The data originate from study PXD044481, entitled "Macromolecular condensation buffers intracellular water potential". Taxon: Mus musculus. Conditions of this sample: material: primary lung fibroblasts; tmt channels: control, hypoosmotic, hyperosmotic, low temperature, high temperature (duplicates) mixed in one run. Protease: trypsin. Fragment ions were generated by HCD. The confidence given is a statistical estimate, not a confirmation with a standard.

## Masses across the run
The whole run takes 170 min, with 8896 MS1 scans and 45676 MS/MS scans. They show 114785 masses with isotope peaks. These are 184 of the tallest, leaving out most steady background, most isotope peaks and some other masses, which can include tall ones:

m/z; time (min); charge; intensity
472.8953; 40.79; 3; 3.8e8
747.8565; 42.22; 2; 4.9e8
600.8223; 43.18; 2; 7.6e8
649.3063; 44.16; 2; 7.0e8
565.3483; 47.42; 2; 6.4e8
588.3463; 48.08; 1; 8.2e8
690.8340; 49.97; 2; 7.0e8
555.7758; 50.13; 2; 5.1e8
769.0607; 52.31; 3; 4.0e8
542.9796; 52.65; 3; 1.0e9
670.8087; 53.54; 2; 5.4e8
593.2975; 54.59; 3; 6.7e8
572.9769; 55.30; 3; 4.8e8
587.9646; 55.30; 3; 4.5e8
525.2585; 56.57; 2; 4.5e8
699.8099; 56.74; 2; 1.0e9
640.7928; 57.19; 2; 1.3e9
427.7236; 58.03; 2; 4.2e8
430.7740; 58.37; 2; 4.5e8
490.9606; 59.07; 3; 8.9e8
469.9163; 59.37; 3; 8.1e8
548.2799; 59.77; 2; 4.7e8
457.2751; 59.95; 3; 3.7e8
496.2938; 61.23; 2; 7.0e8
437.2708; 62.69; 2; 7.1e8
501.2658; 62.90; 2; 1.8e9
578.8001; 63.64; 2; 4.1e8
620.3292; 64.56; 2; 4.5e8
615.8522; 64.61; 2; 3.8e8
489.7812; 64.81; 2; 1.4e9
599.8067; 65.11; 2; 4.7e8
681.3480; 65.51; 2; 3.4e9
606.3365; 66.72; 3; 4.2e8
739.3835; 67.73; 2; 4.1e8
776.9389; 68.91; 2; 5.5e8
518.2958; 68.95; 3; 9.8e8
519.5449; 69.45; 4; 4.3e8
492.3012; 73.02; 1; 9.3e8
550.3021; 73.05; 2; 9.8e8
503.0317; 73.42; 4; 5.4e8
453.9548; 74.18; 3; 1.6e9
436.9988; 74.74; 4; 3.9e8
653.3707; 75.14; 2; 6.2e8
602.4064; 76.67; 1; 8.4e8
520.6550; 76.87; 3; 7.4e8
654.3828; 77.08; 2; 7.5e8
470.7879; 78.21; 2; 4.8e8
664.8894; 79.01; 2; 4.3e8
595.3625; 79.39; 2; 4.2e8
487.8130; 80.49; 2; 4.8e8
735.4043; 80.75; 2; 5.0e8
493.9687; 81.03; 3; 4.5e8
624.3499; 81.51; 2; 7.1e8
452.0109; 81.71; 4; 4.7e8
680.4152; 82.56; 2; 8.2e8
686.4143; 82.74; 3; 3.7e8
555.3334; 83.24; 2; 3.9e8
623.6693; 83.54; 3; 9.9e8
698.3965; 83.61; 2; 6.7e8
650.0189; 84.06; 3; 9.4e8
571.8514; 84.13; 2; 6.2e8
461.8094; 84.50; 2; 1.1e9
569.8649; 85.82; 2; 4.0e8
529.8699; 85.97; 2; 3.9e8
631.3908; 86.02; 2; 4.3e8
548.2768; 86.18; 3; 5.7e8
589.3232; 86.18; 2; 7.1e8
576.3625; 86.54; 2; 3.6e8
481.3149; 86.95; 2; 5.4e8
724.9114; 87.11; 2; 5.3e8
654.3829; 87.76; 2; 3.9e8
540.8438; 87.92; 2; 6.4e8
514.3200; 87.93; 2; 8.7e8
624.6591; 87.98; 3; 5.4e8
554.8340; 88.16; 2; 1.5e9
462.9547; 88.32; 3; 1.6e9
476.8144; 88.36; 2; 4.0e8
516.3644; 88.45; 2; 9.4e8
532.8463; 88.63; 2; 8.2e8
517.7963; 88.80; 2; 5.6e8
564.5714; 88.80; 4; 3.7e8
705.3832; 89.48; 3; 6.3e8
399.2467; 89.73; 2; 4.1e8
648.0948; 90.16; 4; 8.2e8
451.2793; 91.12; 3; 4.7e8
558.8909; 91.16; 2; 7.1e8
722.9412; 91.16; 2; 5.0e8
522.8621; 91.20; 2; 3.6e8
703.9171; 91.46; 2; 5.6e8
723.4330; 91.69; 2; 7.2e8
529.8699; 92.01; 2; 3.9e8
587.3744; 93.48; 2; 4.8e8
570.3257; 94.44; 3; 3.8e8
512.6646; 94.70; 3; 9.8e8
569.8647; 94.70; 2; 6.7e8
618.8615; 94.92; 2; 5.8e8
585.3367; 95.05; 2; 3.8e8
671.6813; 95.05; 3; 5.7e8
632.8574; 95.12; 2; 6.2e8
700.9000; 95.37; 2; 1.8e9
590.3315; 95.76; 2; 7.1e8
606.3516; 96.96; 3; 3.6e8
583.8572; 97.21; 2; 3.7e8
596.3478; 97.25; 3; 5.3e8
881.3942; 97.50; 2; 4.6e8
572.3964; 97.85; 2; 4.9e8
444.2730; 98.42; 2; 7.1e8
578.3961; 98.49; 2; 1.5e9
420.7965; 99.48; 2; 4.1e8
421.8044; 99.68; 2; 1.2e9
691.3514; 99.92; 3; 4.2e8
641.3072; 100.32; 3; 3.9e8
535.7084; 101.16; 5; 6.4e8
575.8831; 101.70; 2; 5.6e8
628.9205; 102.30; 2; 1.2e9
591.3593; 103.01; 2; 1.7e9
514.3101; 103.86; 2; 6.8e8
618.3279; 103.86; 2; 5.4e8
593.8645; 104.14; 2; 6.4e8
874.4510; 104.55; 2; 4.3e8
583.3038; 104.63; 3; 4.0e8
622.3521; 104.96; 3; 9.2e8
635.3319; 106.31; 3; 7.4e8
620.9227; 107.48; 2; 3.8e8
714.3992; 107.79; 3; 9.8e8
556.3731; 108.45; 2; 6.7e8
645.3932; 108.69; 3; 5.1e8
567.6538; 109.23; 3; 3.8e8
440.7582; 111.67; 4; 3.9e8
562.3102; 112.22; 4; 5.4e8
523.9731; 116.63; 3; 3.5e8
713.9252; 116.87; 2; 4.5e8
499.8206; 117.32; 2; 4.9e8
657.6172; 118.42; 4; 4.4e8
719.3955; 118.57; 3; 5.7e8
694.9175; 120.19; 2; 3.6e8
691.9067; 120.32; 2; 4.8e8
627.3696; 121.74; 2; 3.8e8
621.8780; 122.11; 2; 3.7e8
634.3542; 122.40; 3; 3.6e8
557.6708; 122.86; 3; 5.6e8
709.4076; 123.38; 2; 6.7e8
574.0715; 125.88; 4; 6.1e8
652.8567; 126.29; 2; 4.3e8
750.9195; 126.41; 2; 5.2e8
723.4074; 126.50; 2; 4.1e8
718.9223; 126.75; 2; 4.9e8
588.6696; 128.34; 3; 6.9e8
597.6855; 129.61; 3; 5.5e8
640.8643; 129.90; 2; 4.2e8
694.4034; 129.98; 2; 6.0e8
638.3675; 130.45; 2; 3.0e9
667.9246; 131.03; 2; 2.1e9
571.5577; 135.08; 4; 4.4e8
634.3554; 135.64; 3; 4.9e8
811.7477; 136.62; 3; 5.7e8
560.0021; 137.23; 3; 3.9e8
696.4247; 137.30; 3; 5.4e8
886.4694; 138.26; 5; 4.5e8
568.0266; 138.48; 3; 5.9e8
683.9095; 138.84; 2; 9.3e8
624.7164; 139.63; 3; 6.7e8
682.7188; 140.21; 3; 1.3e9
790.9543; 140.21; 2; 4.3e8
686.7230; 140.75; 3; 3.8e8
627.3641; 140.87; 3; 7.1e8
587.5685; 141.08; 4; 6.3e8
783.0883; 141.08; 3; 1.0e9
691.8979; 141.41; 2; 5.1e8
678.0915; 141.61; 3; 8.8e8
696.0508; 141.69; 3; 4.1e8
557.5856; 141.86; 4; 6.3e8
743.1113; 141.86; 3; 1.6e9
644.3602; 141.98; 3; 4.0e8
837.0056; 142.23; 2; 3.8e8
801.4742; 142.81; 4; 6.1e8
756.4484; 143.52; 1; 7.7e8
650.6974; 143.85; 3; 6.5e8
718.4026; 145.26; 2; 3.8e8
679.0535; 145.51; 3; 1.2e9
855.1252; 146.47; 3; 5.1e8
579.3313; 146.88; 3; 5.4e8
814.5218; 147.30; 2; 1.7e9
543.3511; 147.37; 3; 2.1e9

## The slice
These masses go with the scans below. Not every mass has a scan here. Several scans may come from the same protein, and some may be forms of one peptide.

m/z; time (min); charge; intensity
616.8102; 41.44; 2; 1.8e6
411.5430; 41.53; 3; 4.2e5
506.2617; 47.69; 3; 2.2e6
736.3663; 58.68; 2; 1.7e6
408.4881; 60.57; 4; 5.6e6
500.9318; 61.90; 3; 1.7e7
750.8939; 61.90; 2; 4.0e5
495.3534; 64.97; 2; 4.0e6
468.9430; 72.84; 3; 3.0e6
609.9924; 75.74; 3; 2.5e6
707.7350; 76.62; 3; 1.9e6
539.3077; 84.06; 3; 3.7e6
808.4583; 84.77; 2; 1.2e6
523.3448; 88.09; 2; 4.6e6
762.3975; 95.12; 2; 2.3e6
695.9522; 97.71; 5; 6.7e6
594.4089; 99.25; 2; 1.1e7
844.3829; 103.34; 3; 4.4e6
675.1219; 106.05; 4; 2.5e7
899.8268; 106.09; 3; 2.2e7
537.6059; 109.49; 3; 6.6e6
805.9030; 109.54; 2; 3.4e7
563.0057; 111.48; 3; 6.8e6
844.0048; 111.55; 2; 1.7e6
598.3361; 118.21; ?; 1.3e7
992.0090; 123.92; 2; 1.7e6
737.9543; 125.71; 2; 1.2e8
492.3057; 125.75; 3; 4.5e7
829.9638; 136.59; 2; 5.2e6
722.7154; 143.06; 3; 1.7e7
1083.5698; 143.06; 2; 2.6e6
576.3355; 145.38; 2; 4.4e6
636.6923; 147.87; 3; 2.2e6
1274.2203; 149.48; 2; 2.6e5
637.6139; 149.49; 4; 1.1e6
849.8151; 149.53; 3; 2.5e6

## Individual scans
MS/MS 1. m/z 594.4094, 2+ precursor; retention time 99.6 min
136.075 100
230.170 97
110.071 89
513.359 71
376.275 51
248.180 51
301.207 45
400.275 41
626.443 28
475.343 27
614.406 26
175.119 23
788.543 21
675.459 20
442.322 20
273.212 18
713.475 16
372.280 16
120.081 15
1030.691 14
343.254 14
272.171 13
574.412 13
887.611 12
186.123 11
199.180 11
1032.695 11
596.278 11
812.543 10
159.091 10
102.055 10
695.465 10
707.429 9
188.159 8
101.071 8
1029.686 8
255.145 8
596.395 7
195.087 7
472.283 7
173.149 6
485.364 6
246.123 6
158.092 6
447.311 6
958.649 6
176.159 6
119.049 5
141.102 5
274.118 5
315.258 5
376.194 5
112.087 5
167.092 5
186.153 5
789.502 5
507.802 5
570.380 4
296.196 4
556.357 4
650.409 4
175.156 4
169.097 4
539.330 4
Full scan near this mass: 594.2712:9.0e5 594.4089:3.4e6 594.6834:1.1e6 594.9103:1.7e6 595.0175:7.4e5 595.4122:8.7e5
Interpreted peaks:
mz,ion
230.17,tag ion
273.21,a1
301.21,b1
372.28,a2
376.28,y1
400.28,b2
475.34,y2
485.36,a3
513.36,b3
574.41,y3
596.40,b4-H2O
614.41,b4
675.46,y4
695.47,b5-H2O
713.48,b5
788.54,y5
812.54,b6
887.61,y6
Candidate: (tmt)-AVLTVVK(tmt)
Confidence: confident, 99%
Source protein: PALM2-AKAP2 fusion protein (Pakap, O54931)

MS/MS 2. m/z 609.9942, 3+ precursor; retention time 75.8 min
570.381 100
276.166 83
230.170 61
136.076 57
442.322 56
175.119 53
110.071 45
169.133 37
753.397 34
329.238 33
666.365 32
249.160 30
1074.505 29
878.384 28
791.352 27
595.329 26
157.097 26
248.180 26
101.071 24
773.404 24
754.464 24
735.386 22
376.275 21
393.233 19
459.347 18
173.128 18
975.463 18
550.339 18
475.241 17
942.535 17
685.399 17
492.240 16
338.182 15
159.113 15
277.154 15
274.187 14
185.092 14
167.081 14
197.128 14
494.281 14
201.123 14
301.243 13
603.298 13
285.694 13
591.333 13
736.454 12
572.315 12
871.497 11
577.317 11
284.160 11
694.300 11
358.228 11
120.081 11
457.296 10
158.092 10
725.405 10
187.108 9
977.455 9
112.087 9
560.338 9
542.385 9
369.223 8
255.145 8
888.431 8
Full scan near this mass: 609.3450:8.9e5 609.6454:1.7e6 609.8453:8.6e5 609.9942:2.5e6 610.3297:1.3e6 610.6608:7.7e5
Interpreted peaks:
mz,ion
101.07,imm. Q
112.09,imm. R-NH3
158.09,y1-NH3
175.12,y1
230.17,tag ion
276.17,y2
284.16,int. SPV
301.24,a1
329.24,b1
442.32,b2
492.24,y4
542.39,a3
570.38,b3
694.30,y6
736.45,b5-H2O
754.46,b5
791.35,y7
878.38,y8
977.46,y9
1074.51,y10
Candidate: (tmt)-VLQPSPVSPSDTDTR
Confidence: confident, 99%
Source protein: Gem (Nuclear organelle) associated protein 4 (Gemin4, Q6P6L6)
Apparently also in the isolation window: (tmt)-YTTASVSDGLQHYR (3+, m/z 609.64): y2 338.18, y3 475.24, b2 494.28, b3 595.33, y4 603.30, b4 666.37, b5 753.40, y6 773.40, y7 888.43, y8 975.46

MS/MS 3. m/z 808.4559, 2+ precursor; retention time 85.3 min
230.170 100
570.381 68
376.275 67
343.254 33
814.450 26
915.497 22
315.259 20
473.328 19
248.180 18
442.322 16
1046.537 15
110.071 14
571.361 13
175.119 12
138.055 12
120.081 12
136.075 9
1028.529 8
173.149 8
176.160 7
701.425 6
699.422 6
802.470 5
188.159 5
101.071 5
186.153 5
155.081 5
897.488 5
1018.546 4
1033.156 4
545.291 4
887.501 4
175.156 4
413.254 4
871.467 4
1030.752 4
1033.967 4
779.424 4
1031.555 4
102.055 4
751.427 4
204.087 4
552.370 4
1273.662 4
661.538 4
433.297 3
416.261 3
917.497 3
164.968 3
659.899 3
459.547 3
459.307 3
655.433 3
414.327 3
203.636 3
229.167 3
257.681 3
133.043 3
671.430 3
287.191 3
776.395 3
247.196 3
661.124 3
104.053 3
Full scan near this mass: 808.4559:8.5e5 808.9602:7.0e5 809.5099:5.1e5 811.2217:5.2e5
Interpreted peaks:
mz,ion
101.07,imm. Q
102.06,imm. E
104.05,imm. M
230.17,tag ion
315.26,a1
343.25,b1
376.28,y1
414.33,a2
442.32,b2
473.33,y2
552.37,y3-H2O
570.38,y3
571.36,b3
671.43,a4
699.42,b4
701.43,y4
802.47,y5
814.45,b5
887.50,a6
897.49,b6-H2O
915.50,b6
917.50,y6
1018.55,a7
1028.53,b7-H2O
1046.54,b7
1273.66,y9
Candidate: (tmt)-IVEQDTMPPK(tmt)
Confidence: confident, 99%
Source protein: ATP-dependent RNA helicase DDX3Y (Ddx3y, Q62095) (or a close relative)

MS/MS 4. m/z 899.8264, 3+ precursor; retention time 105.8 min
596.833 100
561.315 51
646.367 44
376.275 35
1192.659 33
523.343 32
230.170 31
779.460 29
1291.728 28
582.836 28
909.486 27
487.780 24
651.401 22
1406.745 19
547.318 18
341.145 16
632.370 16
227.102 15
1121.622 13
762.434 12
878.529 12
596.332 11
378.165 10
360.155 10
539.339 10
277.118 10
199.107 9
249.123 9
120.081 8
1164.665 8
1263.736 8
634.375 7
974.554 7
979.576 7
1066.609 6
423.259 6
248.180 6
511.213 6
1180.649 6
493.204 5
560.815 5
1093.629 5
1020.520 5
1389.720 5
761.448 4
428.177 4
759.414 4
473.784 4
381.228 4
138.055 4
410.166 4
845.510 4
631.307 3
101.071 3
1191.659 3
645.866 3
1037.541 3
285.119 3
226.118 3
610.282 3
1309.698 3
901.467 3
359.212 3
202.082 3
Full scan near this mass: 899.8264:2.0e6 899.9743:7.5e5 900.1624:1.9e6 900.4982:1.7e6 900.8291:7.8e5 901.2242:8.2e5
Interpreted peaks:
mz,ion
101.07,imm. Q
120.08,imm. F
199.11,int. PE-CO
202.08,int. NS
227.10,int. PE
230.17,tag ion
249.12,int. EF-CO
277.12,int. EF
341.15,int. PEN
359.21,b1
376.28,y1
423.26,b3²⁺
428.18,int. PENS
487.78,b4²⁺
523.34,y2
561.32,b5²⁺
596.83,b6²⁺
634.38,y3-NH3
646.37,b7²⁺
651.40,y3
759.41,b9²⁺
761.45,y4-H2O
762.43,y4-NH3
779.46,y4
845.51,b3
878.53,y5
901.47,b12-H2O²⁺
974.55,b4
979.58,y6
1066.61,y7
1093.63,a5
1121.62,b5
1164.67,a6
1180.65,y8
1192.66,b6
1263.74,a7
1291.73,b7
1309.70,y9
1389.72,y10-NH3
1406.75,y10
Candidate: (tmt)-EK(tmt)EEFAVPENSTVQQFK(tmt)
Confidence: confident, 99%
Source protein: Ubiquilin-2 (Ubqln2, Q9QZM0)

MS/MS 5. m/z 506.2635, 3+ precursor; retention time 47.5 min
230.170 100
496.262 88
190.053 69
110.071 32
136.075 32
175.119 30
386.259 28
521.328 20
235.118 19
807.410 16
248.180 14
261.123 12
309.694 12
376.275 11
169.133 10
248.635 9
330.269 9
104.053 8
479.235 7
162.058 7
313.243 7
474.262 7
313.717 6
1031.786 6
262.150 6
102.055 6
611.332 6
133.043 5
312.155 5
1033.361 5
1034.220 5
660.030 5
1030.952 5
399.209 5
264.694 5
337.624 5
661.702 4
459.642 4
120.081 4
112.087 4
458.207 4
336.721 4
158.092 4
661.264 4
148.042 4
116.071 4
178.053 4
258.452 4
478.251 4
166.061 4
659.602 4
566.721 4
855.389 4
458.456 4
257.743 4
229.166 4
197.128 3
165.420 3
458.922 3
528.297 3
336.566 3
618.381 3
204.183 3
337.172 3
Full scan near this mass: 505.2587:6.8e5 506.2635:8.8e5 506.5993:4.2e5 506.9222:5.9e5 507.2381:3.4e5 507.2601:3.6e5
Interpreted peaks:
mz,ion
104.05,imm. M
110.07,imm. H
112.09,imm. R-NH3
136.08,imm. Y
158.09,y1-NH3
162.06,a1
169.13,int. PV-CO
175.12,y1
190.05,b1
197.13,int. PV
230.17,tag ion
235.12,int. PH
248.64,y4²⁺
262.15,y2
312.16,int. PVD
399.21,y3
478.25,y4-H2O
479.24,y4-NH3
496.26,y4
521.33,int. YK(tmt)
618.38,int. YK(tmt)P
807.41,y7
Candidate: (ac)-M(ox)YK(tmt)PVDPHSR
Confidence: confident, 99%
Source protein: Double-stranded RNA-binding protein Staufen homolog 1 (Stau1, Q9Z108)

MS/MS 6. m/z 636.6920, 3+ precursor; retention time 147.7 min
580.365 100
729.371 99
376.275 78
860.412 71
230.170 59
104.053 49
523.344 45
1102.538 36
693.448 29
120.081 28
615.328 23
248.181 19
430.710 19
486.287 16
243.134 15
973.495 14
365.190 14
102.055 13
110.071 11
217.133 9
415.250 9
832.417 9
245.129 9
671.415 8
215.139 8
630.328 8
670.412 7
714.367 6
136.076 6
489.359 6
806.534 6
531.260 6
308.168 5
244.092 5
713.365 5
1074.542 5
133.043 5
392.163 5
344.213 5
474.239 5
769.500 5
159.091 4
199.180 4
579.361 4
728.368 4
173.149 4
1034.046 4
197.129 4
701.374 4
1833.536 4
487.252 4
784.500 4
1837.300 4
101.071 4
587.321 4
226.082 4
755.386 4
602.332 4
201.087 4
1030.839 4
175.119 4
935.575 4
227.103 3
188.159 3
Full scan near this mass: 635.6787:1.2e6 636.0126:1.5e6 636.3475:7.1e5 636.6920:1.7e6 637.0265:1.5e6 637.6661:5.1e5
Interpreted peaks:
mz,ion
102.06,imm. E
104.05,imm. M
120.08,imm. F
201.09,int. AE
215.14,int. LE-CO
226.08,int. EN-H2O
230.17,tag ion
243.13,int. LE
244.09,int. EN
344.21,b1
376.28,y1
415.25,b2
486.29,b3
523.34,y2
580.37,y3
615.33,b4
693.45,y4
701.37,a5
729.37,b5
806.53,y5
832.42,a6
860.41,b6
935.58,y6
973.50,b7
1074.54,a8
1102.54,b8
Candidate: (tmt)-NAAENMLEILGFK(tmt)
Confidence: confident, 99%
Source protein: Double-stranded RNA-binding protein Staufen homolog 1 (Stau1, Q9Z108)

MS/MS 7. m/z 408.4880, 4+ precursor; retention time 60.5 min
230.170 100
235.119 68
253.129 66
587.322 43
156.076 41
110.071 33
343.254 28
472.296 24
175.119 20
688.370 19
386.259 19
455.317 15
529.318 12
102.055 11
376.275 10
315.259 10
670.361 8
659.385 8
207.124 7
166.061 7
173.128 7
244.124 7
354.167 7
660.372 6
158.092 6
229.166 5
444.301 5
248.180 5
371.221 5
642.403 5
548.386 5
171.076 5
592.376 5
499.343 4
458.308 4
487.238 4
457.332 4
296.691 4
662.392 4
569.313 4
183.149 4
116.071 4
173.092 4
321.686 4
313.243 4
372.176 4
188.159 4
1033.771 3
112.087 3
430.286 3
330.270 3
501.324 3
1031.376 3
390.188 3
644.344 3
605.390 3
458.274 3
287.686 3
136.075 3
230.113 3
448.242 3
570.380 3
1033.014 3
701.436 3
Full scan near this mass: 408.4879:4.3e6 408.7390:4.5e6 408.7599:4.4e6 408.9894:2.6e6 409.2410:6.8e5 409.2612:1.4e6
Interpreted peaks:
mz,ion
102.06,imm. E
110.07,imm. H
156.08,y1
230.17,tag ion
235.12,y2-H2O
244.12,y4²⁺
253.13,y2
315.26,a1
343.25,b1
372.18,y3-H2O
390.19,y3
444.30,a2
455.32,int. K(tmt)P
457.33,int. VK(tmt)
472.30,b2
487.24,y4
569.31,b3-H2O
587.32,b3
592.38,int. K(tmt)PH
660.37,a4
670.36,b4-H2O
688.37,b4
Candidate: (tmt)-LEDTVK(tmt)PHPH
Confidence: confident, 99%
Source protein: Unconventional myosin-Ic (Myo1c, Q9WTI7)

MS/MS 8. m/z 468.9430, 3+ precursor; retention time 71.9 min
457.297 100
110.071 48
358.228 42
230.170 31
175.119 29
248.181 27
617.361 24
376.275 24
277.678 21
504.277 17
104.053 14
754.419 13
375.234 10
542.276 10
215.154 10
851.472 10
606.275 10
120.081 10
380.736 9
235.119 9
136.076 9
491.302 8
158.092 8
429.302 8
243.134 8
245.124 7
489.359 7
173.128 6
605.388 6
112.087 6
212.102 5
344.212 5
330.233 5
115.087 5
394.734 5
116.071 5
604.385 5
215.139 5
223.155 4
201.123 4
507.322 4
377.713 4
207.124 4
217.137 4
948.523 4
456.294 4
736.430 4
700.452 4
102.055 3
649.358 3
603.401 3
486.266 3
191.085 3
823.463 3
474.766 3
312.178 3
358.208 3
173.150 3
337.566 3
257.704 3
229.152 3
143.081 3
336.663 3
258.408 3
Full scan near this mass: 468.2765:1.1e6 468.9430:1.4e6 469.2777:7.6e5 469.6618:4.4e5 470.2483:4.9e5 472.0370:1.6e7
Interpreted peaks:
mz,ion
102.06,imm. E
110.07,imm. H
112.09,imm. R-NH3
158.09,y1-NH3
173.13,int. LS-CO
175.12,y1
201.12,int. LS
207.12,int. PH-CO
215.14,int. IE-CO
230.17,tag ion
235.12,int. PH
243.13,int. IE
245.12,y2-NH3
330.23,a1
358.21,y3-NH3
358.23,b1
375.23,y3
377.71,y6²⁺
394.73,b5²⁺
429.30,a2
457.30,b2
474.77,y8²⁺
486.27,y4-H2O
504.28,y4
617.36,y5
754.42,y6
851.47,y7
948.52,y8
Candidate: (tmt)-QVPPHIELSR
Confidence: confident, 99%
Source protein: PALM2-AKAP2 fusion protein (Pakap, O54931)

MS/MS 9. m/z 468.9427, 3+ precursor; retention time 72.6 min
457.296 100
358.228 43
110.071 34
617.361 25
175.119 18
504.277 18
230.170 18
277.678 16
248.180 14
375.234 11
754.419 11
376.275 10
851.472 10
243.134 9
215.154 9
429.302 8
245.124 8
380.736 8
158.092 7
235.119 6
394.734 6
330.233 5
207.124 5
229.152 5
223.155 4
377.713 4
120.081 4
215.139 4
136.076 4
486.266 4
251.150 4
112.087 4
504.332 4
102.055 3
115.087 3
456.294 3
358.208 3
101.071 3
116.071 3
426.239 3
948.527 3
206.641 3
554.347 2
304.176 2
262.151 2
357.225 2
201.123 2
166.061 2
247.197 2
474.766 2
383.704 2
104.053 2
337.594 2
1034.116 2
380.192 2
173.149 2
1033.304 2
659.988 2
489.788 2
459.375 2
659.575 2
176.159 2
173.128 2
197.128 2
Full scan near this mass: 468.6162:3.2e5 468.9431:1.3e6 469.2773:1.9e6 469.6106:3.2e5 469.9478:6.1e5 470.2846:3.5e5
The same precursor as scan 8. Recurring here: scan 8's y3, y4, y5, y6, y6²⁺, y7, y8 and y8²⁺.
Interpreted peaks:
mz,ion
101.07,imm. Q
102.06,imm. E
110.07,imm. H
112.09,imm. R-NH3
158.09,y1-NH3
173.13,int. LS-CO
175.12,y1
197.13,int. VP
201.12,int. LS
207.12,int. PH-CO
215.14,int. IE-CO
223.16,int. HI-CO
230.17,tag ion
235.12,int. PH
243.13,int. IE
245.12,y2-NH3
251.15,int. HI
262.15,y2
330.23,a1
357.23,y3-H2O
358.21,y3-NH3
358.23,b1
375.23,y3
377.71,y6²⁺
380.19,int. HIE
394.73,b5²⁺
426.24,y7²⁺
429.30,a2
457.30,b2
474.77,y8²⁺
486.27,y4-H2O
504.28,y4
554.35,b3
617.36,y5
754.42,y6
851.47,y7
948.53,y8
Candidate: (tmt)-QVPPHIELSR
Confidence: confident, 99%
Source protein: PALM2-AKAP2 fusion protein (Pakap, O54931)

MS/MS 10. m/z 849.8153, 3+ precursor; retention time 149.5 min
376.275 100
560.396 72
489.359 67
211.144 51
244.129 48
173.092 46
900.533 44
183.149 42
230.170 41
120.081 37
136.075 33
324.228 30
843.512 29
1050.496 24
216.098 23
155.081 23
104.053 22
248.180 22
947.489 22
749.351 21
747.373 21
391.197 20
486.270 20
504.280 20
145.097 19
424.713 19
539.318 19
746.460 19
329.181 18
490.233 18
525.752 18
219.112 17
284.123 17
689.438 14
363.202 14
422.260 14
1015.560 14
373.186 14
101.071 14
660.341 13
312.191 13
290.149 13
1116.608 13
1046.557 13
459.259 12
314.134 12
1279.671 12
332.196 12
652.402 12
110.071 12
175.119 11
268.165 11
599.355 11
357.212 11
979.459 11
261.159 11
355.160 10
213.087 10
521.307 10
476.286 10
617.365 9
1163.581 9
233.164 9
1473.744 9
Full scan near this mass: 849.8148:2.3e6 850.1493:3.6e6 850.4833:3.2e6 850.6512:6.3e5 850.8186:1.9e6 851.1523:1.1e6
Interpreted peaks:
mz,ion
101.07,imm. Q
120.08,imm. F
136.08,imm. Y
145.10,a2
155.08,b2-H2O
173.09,b2
183.15,int. LP-CO
211.14,int. LP
216.10,int. SQ
219.11,int. AF
230.17,tag ion
233.16,int. FL-CO
244.13,b3
261.16,int. FL
284.12,int. PGE
290.15,int. AAF
324.23,int. LLP
329.18,int. LSQ
332.20,int. AFL
355.16,int. PGEA
363.20,a4
373.19,b4-H2O
376.28,y1
391.20,b4
422.26,y6²⁺
476.29,a5
486.27,b5-H2O
489.36,y2
504.28,b5
539.32,int. PILSQ
560.40,y3
599.36,b6-H2O
617.37,b6
652.40,int. PILSQI
689.44,y4
746.46,y5
843.51,y6
900.53,y7
1015.56,y8
1116.61,y9
1279.67,y10
Candidate: TAAFLLPILSQIYTDGPGEALK(tmt)
Confidence: confident, 99%
Source protein: ATP-dependent RNA helicase DDX3Y (Ddx3y, Q62095)

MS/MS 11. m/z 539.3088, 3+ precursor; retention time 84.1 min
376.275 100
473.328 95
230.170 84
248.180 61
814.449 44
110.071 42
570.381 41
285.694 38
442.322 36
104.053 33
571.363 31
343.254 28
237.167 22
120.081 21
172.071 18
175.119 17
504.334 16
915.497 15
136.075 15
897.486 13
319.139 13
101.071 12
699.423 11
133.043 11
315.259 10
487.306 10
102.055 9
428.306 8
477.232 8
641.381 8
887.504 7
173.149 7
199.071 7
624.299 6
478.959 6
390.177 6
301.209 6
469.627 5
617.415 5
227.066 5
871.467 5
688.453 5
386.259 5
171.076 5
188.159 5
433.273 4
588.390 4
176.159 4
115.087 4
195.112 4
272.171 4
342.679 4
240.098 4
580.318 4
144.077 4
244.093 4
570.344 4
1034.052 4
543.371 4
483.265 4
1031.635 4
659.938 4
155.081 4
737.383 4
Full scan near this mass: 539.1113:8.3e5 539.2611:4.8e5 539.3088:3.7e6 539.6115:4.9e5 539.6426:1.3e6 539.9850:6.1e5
Same neutral mass as scan 3, in a different charge state. Recurring here: that scan's b2, b3, b4, b5, b6, y1, y2 and y3.
Interpreted peaks:
mz,ion
101.07,imm. Q
102.06,imm. E
104.05,imm. M
195.11,int. PP
230.17,tag ion
237.17,y2²⁺
244.09,int. QD
285.69,y3²⁺
315.26,a1
343.25,b1
376.28,y1
442.32,b2
473.33,y2
543.37,a3
570.38,y3
571.36,b3
699.42,b4
814.45,b5
887.50,a6
897.49,b6-H2O
915.50,b6
Candidate: (tmt)-IVEQDTMPPK(tmt)
Confidence: confident, 99%
Source protein: ATP-dependent RNA helicase DDX3Y (Ddx3y, Q62095) (or a close relative)

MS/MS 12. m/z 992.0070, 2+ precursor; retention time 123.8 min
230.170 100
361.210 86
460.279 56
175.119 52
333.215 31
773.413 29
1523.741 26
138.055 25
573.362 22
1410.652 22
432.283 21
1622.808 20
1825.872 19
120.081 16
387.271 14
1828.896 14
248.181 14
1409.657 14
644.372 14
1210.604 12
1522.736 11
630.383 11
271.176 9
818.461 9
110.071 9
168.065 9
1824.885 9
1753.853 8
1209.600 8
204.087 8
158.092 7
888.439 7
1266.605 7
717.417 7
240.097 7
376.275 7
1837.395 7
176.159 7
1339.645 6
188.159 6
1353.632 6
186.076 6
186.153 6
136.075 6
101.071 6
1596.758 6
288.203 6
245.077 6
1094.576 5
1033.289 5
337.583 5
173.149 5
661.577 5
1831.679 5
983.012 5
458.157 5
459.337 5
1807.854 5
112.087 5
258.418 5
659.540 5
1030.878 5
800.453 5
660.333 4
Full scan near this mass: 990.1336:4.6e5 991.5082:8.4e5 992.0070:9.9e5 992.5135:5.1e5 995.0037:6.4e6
Interpreted peaks:
mz,ion
101.07,imm. Q
112.09,imm. R-NH3
120.08,imm. F
158.09,y1-NH3
175.12,y1
230.17,tag ion
245.08,int. ED
271.18,y2-NH3
288.20,y2
333.22,a1
361.21,b1
387.27,y3
432.28,a2
460.28,b2
573.36,b3
630.38,b4
644.37,y5
717.42,b5
773.41,y6
800.45,b6-H2O
818.46,b6
888.44,y7
1094.58,b8
1209.60,b9
1210.60,b9 M+1
1409.66,y12
1410.65,y12 M+1
1522.74,y13
1523.74,y13 M+1
Candidate: (tmt)-MVLGSTFEDEQEVIR selected as M+1
Confidence: confident, 99%
Source protein: Cytochrome P450 20A1 (Cyp20a1, Q8BKE6)

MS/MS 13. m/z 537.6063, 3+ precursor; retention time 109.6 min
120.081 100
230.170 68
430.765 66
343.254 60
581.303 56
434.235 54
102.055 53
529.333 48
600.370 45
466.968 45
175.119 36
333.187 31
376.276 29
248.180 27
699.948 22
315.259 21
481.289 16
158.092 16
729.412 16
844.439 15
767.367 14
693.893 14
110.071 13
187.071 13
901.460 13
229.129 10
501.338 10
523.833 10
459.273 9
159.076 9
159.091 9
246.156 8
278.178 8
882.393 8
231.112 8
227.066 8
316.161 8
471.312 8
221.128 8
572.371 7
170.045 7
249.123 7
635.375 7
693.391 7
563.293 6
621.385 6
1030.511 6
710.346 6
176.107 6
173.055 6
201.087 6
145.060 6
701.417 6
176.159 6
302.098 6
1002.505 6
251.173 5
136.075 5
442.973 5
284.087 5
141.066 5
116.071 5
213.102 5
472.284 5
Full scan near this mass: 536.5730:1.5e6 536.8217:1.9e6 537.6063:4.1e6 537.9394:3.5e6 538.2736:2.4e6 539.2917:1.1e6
Interpreted peaks:
mz,ion
102.06,imm. E
120.08,imm. F
141.07,int. SA-H2O
145.06,int. DG-CO
158.09,y1-NH3
159.08,int. SA
159.09,imm. W
173.06,int. DG
175.12,y1
187.07,int. GE
201.09,int. AE
221.13,int. FT-CO
229.13,y2-NH3
230.17,tag ion
231.11,int. FT-H2O
246.16,y2
249.12,int. FT
284.09,int. EDG-H2O
302.10,int. EDG
315.26,a1
316.16,y3-NH3
333.19,y3
343.25,b1
434.24,y4
501.34,a2
529.33,b2
563.29,y5-H2O
572.37,a3
581.30,y5
600.37,b3
701.42,a4
710.35,y6
729.41,b4
767.37,y7
844.44,b5
882.39,y8
901.46,b6
1002.51,a7
1030.51,b7
Candidate: (tmt)-LWAEDGEFTSAR
Confidence: confident, 99%
Source protein: PALM2-AKAP2 fusion protein (Pakap, O54931)

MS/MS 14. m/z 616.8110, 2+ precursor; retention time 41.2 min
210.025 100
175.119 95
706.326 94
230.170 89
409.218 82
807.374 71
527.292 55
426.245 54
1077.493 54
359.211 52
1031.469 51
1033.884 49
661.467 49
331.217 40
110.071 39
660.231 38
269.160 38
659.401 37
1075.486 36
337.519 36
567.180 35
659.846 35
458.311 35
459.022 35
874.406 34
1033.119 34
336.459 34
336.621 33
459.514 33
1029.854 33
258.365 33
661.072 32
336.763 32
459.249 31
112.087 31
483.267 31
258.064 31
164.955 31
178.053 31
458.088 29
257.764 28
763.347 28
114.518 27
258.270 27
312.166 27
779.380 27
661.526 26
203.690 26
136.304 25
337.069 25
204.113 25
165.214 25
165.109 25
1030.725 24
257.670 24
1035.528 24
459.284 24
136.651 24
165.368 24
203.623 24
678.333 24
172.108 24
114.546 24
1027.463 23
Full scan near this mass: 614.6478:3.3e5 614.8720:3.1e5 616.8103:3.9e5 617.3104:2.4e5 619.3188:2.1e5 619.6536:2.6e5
Interpreted peaks:
mz,ion
112.09,imm. R-NH3
175.12,y1
230.17,tag ion
312.17,y3-NH3
331.22,a1
359.21,b1
409.22,y4-NH3
426.25,y4
527.29,y5
678.33,a4
706.33,b4
779.38,a5
807.37,b5
874.41,y8
Candidate: (tmt)-ESMETPPGR
Confidence: probable, 95%
Source protein: Calmodulin-regulated spectrin-associated protein 2 (Camsap2, Q8C1B1)

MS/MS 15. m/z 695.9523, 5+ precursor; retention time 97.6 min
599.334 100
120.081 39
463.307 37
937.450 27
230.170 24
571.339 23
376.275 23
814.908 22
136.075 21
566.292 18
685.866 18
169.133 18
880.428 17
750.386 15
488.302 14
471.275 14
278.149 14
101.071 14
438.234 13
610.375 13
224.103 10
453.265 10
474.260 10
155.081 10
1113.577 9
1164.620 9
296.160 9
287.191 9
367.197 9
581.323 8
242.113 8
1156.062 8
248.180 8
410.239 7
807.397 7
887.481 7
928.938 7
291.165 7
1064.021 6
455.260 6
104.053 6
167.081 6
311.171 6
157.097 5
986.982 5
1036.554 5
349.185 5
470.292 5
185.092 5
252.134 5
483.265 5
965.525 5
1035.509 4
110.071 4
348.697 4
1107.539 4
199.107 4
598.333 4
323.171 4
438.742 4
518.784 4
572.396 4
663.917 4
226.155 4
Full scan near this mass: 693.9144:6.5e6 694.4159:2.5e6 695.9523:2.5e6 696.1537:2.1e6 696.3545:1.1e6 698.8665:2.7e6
Interpreted peaks:
mz,ion
101.07,imm. Q
104.05,imm. M
120.08,imm. F
136.08,imm. Y
155.08,int. GP
157.10,int. PS-CO
167.08,int. PS-H2O
185.09,int. PS
199.11,int. PT
224.10,int. PSG-H2O
230.17,tag ion
242.11,int. PSG
278.15,int. PPT-H2O
287.19,b1
296.16,int. PPT
311.17,int. PVN
323.17,int. QPP
367.20,int. PPTA
376.28,y1
438.23,int. PPTAA
453.27,b3-H2O
463.31,y2
471.28,b3
566.29,int. PPTAAQ
571.34,a4
581.32,b4-H2O
599.33,b4
610.38,y3
685.87,y10²⁺
750.39,y11²⁺
814.91,y12²⁺
880.43,y13²⁺
887.48,y6
928.94,y14-NH3²⁺
937.45,y14²⁺
965.53,b8
986.98,y15²⁺
1035.51,y16²⁺
1036.55,b9
1064.02,y17²⁺
1107.54,y18²⁺
1113.58,y8
1156.06,y19²⁺
1164.62,b10
Candidate: (tmt)-GPSQPPTAAQPSGPVNMEETRPEGGYFSK(tmt) selected as M+1
Confidence: confident, 99%
Source protein: PALM2-AKAP2 fusion protein (Pakap, O54931)

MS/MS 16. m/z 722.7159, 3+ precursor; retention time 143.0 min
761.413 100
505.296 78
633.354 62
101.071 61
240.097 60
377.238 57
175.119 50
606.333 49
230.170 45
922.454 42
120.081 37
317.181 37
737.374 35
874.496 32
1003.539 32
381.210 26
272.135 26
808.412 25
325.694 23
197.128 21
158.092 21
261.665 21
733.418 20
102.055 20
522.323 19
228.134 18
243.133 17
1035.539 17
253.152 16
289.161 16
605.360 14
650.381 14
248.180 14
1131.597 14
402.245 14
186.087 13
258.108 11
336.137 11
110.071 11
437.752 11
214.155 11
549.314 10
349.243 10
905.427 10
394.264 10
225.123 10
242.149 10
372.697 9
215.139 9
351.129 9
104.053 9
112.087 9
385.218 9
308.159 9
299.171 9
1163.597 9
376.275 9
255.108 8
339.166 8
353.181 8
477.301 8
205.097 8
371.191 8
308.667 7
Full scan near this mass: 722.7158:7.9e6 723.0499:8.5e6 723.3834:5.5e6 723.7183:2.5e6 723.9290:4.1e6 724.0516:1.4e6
Interpreted peaks:
mz,ion
101.07,imm. Q
102.06,imm. E
104.05,imm. M
112.09,imm. R-NH3
120.08,imm. F
158.09,y1-NH3
175.12,y1
186.09,int. NA
205.10,int. GF
214.16,int. QL-CO
215.14,int. LE-CO
225.12,int. LE-H2O
228.13,int. LN
230.17,tag ion
240.10,int. EQ-H2O
242.15,int. QL
243.13,int. LE
258.11,int. EQ
272.14,y2-NH3
289.16,y2
299.17,int. LNA
336.14,int. MGF
349.24,a1
353.18,int. QLE-H2O
371.19,int. QLE
377.24,b1
385.22,y3-NH3
402.25,y3
477.30,a2
505.30,b2
549.31,y4
605.36,a3
606.33,y5
633.35,b3
733.42,a4
737.37,y6
761.41,b4
808.41,y7
874.50,b5
905.43,y8-NH3
922.45,y8
1003.54,b6
1035.54,y9
1131.60,b7
1163.60,y10
Candidate: (tmt)-FQQQLEQLNAMGFLNR
Confidence: confident, 99%
Source protein: Ubiquilin-2 (Ubqln2, Q9QZM0)

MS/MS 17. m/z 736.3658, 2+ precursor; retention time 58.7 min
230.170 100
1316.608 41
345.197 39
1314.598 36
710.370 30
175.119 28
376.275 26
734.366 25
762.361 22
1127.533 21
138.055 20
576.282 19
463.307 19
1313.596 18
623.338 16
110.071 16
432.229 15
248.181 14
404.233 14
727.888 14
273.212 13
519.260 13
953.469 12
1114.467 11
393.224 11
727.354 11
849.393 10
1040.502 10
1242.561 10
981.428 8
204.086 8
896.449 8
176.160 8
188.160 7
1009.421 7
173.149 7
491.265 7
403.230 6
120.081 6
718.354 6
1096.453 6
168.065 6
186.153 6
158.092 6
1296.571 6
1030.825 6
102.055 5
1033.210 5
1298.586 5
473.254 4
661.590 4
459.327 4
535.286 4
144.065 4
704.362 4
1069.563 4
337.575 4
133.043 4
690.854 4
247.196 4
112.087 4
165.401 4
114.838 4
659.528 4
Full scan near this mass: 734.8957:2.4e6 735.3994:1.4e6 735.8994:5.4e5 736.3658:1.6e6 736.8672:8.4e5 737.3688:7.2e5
Interpreted peaks:
mz,ion
133.04,imm. C(cam)
230.17,tag ion
345.20,b1
376.28,y1
404.23,a2
432.23,b2
463.31,y2
491.27,a3
519.26,b3
576.28,b4
623.34,y3
710.37,y4
727.35,p-H2O²⁺
734.37,a5
762.36,b5
849.39,b6
896.45,y5
953.47,y6
981.43,a7
1009.42,b7
1040.50,y7
1096.45,b8
1127.53,y8
Candidate: (tmt)-DSSGWSC(cam)SK(tmt)
Confidence: confident, 99%
Source protein: ATP-dependent RNA helicase DDX3Y (Ddx3y, Q62095)

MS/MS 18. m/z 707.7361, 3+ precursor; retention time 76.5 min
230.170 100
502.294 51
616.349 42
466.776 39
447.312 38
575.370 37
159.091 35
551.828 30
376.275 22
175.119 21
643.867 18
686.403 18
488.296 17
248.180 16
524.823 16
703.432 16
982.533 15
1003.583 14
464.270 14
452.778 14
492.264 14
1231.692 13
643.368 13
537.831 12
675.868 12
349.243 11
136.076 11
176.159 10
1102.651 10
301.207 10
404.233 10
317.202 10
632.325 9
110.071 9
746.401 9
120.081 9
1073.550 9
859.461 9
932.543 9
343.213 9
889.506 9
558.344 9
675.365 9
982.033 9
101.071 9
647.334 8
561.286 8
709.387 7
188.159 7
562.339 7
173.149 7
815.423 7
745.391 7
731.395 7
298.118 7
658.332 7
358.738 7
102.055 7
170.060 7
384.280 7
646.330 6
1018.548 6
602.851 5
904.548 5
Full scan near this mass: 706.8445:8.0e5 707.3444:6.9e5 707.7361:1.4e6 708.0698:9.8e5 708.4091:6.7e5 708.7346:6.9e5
Interpreted peaks:
mz,ion
101.07,imm. Q
102.06,imm. E
230.17,tag ion
317.20,b1
376.28,y1
404.23,b2
488.30,y2-NH3
524.82,y5²⁺
562.34,y3
632.33,b4
731.40,b5
859.46,b6
1073.55,b8
Candidate: (tmt)-SSPMVQVDEK(tmt)GEK(tmt)
Confidence: probable, 90%
Source protein: La-related protein 4 (Larp4, Q8BWW4)

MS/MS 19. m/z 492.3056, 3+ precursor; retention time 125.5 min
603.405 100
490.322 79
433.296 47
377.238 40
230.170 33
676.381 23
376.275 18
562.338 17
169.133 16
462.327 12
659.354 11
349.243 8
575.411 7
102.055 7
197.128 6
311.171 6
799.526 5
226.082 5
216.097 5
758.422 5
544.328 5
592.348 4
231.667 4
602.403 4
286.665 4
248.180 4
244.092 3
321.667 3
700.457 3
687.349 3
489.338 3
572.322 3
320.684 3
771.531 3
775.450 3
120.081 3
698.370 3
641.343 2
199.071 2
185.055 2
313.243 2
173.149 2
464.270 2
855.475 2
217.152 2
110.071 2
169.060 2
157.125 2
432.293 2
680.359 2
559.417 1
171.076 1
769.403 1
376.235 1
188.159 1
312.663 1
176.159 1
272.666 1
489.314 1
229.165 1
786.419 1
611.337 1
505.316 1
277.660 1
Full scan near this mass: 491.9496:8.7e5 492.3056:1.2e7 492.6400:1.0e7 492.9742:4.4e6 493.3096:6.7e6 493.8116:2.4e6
Interpreted peaks:
mz,ion
102.06,imm. E
120.08,imm. F
169.13,int. PV-CO
197.13,int. PV
216.10,int. NE-CO
217.15,y2²⁺
226.08,int. NE-H2O
230.17,tag ion
244.09,int. NE
272.67,y3-H2O²⁺
311.17,int. PVN
349.24,a1
376.28,y1
377.24,b1
433.30,y2
462.33,a2
490.32,b2
544.33,y3-H2O
562.34,y3
575.41,a3
603.41,b3
659.35,y4-NH3
676.38,y4
700.46,b4
758.42,y5-NH3
771.53,a5
775.45,y5
799.53,b5
855.48,y6-NH3
Candidate: (tmt)-FILPVNEGK(tmt)
Confidence: confident, 99%
Source protein: Ribosome maturation protein SBDS (Sbds, P70122)

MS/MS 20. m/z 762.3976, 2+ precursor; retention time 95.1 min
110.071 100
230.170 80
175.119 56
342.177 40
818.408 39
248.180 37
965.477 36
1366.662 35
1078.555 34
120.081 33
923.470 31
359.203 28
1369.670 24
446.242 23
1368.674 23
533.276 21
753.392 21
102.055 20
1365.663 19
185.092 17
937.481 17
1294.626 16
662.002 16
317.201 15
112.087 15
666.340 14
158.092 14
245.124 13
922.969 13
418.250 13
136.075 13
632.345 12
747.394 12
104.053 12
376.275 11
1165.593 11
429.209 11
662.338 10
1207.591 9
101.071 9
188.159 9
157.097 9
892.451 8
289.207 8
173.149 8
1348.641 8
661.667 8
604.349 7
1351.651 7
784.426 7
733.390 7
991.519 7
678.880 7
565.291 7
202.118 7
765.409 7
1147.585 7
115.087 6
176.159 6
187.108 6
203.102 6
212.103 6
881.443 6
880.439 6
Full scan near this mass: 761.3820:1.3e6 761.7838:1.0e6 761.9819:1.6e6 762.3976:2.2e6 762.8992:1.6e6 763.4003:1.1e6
Interpreted peaks:
mz,ion
102.06,imm. E
112.09,imm. R-NH3
120.08,imm. F
157.10,int. SP-CO
158.09,y1-NH3
175.12,y1
185.09,int. SP
187.11,int. SV
230.17,tag ion
245.12,y2-NH3
289.21,a1
317.20,b1
342.18,y3-NH3
359.20,y3
418.25,a2
429.21,y4-NH3
446.24,b2
533.28,b3
604.35,a4
632.35,b4
753.39,p-H2O²⁺
818.41,b6
892.45,y8
937.48,a7
965.48,b7
991.52,y9
1078.56,b8
1147.59,b9-H2O
1165.59,b9
1207.59,y11
Candidate: (tmt)-SESVEGFLSPSR
Confidence: confident, 99%
Source protein: Calmodulin-regulated spectrin-associated protein 2 (Camsap2, Q8C1B1)

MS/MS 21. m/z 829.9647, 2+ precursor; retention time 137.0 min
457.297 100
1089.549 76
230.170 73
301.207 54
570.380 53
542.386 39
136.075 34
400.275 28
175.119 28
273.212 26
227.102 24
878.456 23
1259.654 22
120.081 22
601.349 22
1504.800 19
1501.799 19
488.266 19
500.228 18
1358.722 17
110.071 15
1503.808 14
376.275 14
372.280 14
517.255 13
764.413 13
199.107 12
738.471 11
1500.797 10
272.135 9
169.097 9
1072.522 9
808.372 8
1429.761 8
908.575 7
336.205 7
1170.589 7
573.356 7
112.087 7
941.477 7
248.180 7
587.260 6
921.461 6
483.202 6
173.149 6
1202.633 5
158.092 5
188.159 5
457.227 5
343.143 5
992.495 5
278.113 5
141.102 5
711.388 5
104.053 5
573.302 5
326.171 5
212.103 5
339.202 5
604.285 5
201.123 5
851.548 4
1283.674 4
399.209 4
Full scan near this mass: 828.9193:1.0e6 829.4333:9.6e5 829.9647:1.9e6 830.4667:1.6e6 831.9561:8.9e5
Interpreted peaks:
mz,ion
104.05,imm. M
112.09,imm. R-NH3
120.08,imm. F
141.10,int. PA-CO
158.09,y1-NH3
169.10,int. PA
175.12,y1
230.17,tag ion
272.14,y2-NH3
273.21,a1
301.21,b1
339.20,int. GIPA
343.14,int. PMN
372.28,a2
400.28,b2
457.30,b3
500.23,y4-NH3
517.26,y4
542.39,a4
570.38,b4
573.30,int. PALGFS
587.26,y5-NH3
604.29,y5
738.47,b6
808.37,y7
851.55,b7
908.58,b8
921.46,y8
992.50,y9
1072.52,y10-NH3
1089.55,y10
1202.63,y11
1259.65,y12
1358.72,y13
Candidate: (tmt)-AVGIPALGFSPMNR
Confidence: confident, 99%
Source protein: Aminoacylase-1 (Acy1, Q99JW2)

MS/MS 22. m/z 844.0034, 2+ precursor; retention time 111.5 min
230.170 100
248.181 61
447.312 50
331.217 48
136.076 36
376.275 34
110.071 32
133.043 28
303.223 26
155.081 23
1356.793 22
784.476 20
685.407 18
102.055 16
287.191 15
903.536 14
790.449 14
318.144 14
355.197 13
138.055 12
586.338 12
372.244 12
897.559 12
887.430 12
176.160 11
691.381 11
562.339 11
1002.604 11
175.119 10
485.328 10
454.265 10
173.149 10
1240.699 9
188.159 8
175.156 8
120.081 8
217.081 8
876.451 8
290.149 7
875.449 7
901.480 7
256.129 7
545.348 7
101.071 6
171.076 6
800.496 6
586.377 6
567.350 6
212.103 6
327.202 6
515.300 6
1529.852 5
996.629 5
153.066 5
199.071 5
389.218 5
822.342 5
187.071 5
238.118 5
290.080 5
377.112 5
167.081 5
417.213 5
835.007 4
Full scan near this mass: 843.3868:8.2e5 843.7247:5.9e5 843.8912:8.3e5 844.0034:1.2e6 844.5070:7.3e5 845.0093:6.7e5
Interpreted peaks:
mz,ion
102.06,imm. E
230.17,tag ion
238.12,int. PSA-H2O
256.13,int. PSA
303.22,a1
331.22,b1
355.20,int. PSAV
376.28,y1
447.31,y2
454.27,int. PSAVV
515.30,b3
562.34,y3
567.35,int. PSAVVI
586.34,b4
685.41,b5
691.38,y4
784.48,b6
790.45,y5
835.01,p-H2O²⁺
897.56,b7
903.54,y6
996.63,b8
1002.60,y7
1240.70,b10
1356.79,y11
Candidate: (tmt)-TPSAVVIVEDAK(tmt)
Confidence: confident, 99%
Source protein: Unconventional myosin-Ic (Myo1c, Q9WTI7)

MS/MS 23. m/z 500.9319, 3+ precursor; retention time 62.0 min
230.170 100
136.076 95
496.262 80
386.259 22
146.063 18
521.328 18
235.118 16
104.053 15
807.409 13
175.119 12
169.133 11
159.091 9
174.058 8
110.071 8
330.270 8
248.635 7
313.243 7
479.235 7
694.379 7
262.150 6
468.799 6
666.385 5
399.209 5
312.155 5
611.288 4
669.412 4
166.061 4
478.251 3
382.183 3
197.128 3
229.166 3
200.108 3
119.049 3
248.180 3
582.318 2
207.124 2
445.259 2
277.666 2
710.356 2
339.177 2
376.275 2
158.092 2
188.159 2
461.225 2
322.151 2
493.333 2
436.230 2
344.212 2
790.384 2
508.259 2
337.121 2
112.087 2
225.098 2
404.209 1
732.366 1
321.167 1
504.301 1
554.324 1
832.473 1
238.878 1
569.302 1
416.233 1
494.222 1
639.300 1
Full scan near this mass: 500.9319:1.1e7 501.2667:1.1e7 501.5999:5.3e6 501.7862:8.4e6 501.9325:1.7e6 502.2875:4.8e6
Compared with scan 5, the neutral mass is about 15.99 Da lighter. Shared peaks include that scan's y1, y2, y3, y4, y4²⁺ and y7. Moved by the same mass: scan 5's b1 to 174.06.
Interpreted peaks:
mz,ion
104.05,imm. M
110.07,imm. H
112.09,imm. R-NH3
136.08,imm. Y
146.06,a1
158.09,y1-NH3
169.13,int. PV-CO
174.06,b1
175.12,y1
197.13,int. PV
200.11,y3²⁺
207.12,int. PH-CO
225.10,int. HS
230.17,tag ion
235.12,int. PH
248.64,y4²⁺
262.15,y2
312.16,int. PVD
322.15,int. PHS
337.12,b2
339.18,b3-NH3²⁺
382.18,y3-NH3
399.21,y3
404.21,y7²⁺
478.25,y4-H2O
479.24,y4-NH3
493.33,int. YK(tmt)-CO
496.26,y4
521.33,int. YK(tmt)
611.29,y5
666.39,a3
669.41,int. K(tmt)PVD
694.38,b3
710.36,y6
790.38,y7-NH3
807.41,y7
Candidate: (ac)-MYK(tmt)PVDPHSR
Confidence: confident, 99%
Source protein: Double-stranded RNA-binding protein Staufen homolog 1 (Stau1, Q9Z108)

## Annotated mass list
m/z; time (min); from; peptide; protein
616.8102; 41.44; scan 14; (tmt)-ESMETPPGR; Camsap2
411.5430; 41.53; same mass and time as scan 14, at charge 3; (tmt)-ESMETPPGR; Camsap2
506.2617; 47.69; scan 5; (ac)-M(ox)YK(tmt)PVDPHSR; Stau1
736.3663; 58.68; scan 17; (tmt)-DSSGWSC(cam)SK(tmt); Ddx3y
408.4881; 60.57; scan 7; (tmt)-LEDTVK(tmt)PHPH; Myo1c
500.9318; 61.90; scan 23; (ac)-MYK(tmt)PVDPHSR; Stau1
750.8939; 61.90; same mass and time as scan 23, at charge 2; (ac)-MYK(tmt)PVDPHSR; Stau1
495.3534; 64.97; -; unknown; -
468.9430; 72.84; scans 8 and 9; (tmt)-QVPPHIELSR; Pakap
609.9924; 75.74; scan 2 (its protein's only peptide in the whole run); (tmt)-VLQPSPVSPSDTDTR; Gemin4 (rests on one peptide)
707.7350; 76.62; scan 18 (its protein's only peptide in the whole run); (tmt)-SSPMVQVDEK(tmt)GEK(tmt); Larp4 (rests on one peptide)
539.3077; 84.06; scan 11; (tmt)-IVEQDTMPPK(tmt); Ddx3y (or a close relative)
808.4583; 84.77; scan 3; (tmt)-IVEQDTMPPK(tmt); Ddx3y (or a close relative)
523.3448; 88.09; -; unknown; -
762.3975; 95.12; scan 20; (tmt)-SESVEGFLSPSR; Camsap2
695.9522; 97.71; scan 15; (tmt)-GPSQPPTAAQPSGPVNMEETRPEGGYFSK(tmt) selected as M+1; Pakap
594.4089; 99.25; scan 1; (tmt)-AVLTVVK(tmt); Pakap
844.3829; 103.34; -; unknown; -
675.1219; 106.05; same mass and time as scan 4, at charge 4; (tmt)-EK(tmt)EEFAVPENSTVQQFK(tmt); Ubqln2
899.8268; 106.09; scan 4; (tmt)-EK(tmt)EEFAVPENSTVQQFK(tmt); Ubqln2
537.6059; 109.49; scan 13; (tmt)-LWAEDGEFTSAR; Pakap
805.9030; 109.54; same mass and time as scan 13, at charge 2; (tmt)-LWAEDGEFTSAR; Pakap
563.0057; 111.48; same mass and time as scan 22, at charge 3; (tmt)-TPSAVVIVEDAK(tmt); Myo1c
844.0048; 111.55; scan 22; (tmt)-TPSAVVIVEDAK(tmt); Myo1c
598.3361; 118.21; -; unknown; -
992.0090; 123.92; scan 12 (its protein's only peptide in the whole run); (tmt)-MVLGSTFEDEQEVIR selected as M+1; Cyp20a1 (rests on one peptide)
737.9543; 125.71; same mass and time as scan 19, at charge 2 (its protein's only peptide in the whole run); (tmt)-FILPVNEGK(tmt); Sbds (rests on one peptide)
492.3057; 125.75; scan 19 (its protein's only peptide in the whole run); (tmt)-FILPVNEGK(tmt); Sbds (rests on one peptide)
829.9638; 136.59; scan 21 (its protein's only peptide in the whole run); (tmt)-AVGIPALGFSPMNR; Acy1 (rests on one peptide)
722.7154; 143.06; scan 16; (tmt)-FQQQLEQLNAMGFLNR; Ubqln2
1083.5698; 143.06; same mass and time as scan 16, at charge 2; (tmt)-FQQQLEQLNAMGFLNR; Ubqln2
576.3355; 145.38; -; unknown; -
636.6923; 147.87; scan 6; (tmt)-NAAENMLEILGFK(tmt); Stau1
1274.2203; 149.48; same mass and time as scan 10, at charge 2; TAAFLLPILSQIYTDGPGEALK(tmt); Ddx3y
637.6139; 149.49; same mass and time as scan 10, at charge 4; TAAFLLPILSQIYTDGPGEALK(tmt); Ddx3y
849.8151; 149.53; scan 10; TAAFLLPILSQIYTDGPGEALK(tmt); Ddx3y

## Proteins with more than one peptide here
- Scans 1, 8, 9, 13 and 15: 4 peptides of PALM2-AKAP2 fusion protein (Pakap, O54931). These scans cover residues 306-315, 647-665 and 871-899 of its 1089 residues.
- Scans 3, 10, 11 and 17: 3 peptides of ATP-dependent RNA helicase DDX3Y (Ddx3y, Q62095). These scans cover residues 57-65, 230-251 and 363-372 of its 658 residues. 1 of the peptides could also come from a close relative.
- Scans 4 and 16: 2 peptides of Ubiquilin-2 (Ubqln2, Q9QZM0). These scans cover residues 42-58 and 596-611 of its 638 residues.
- Scans 5, 6 and 23: 2 peptides of Double-stranded RNA-binding protein Staufen homolog 1 (Stau1, Q9Z108). These scans cover residues 1-10 and 253-265 of its 487 residues.
- Scans 7 and 22: 2 peptides of Unconventional myosin-Ic (Myo1c, Q9WTI7). These scans cover residues 513-522 and 943-954 of its 1063 residues.
- Scans 14 and 20: 2 peptides of Calmodulin-regulated spectrin-associated protein 2 (Camsap2, Q8C1B1). These scans cover residues 824-832 and 1283-1294 of its 1461 residues.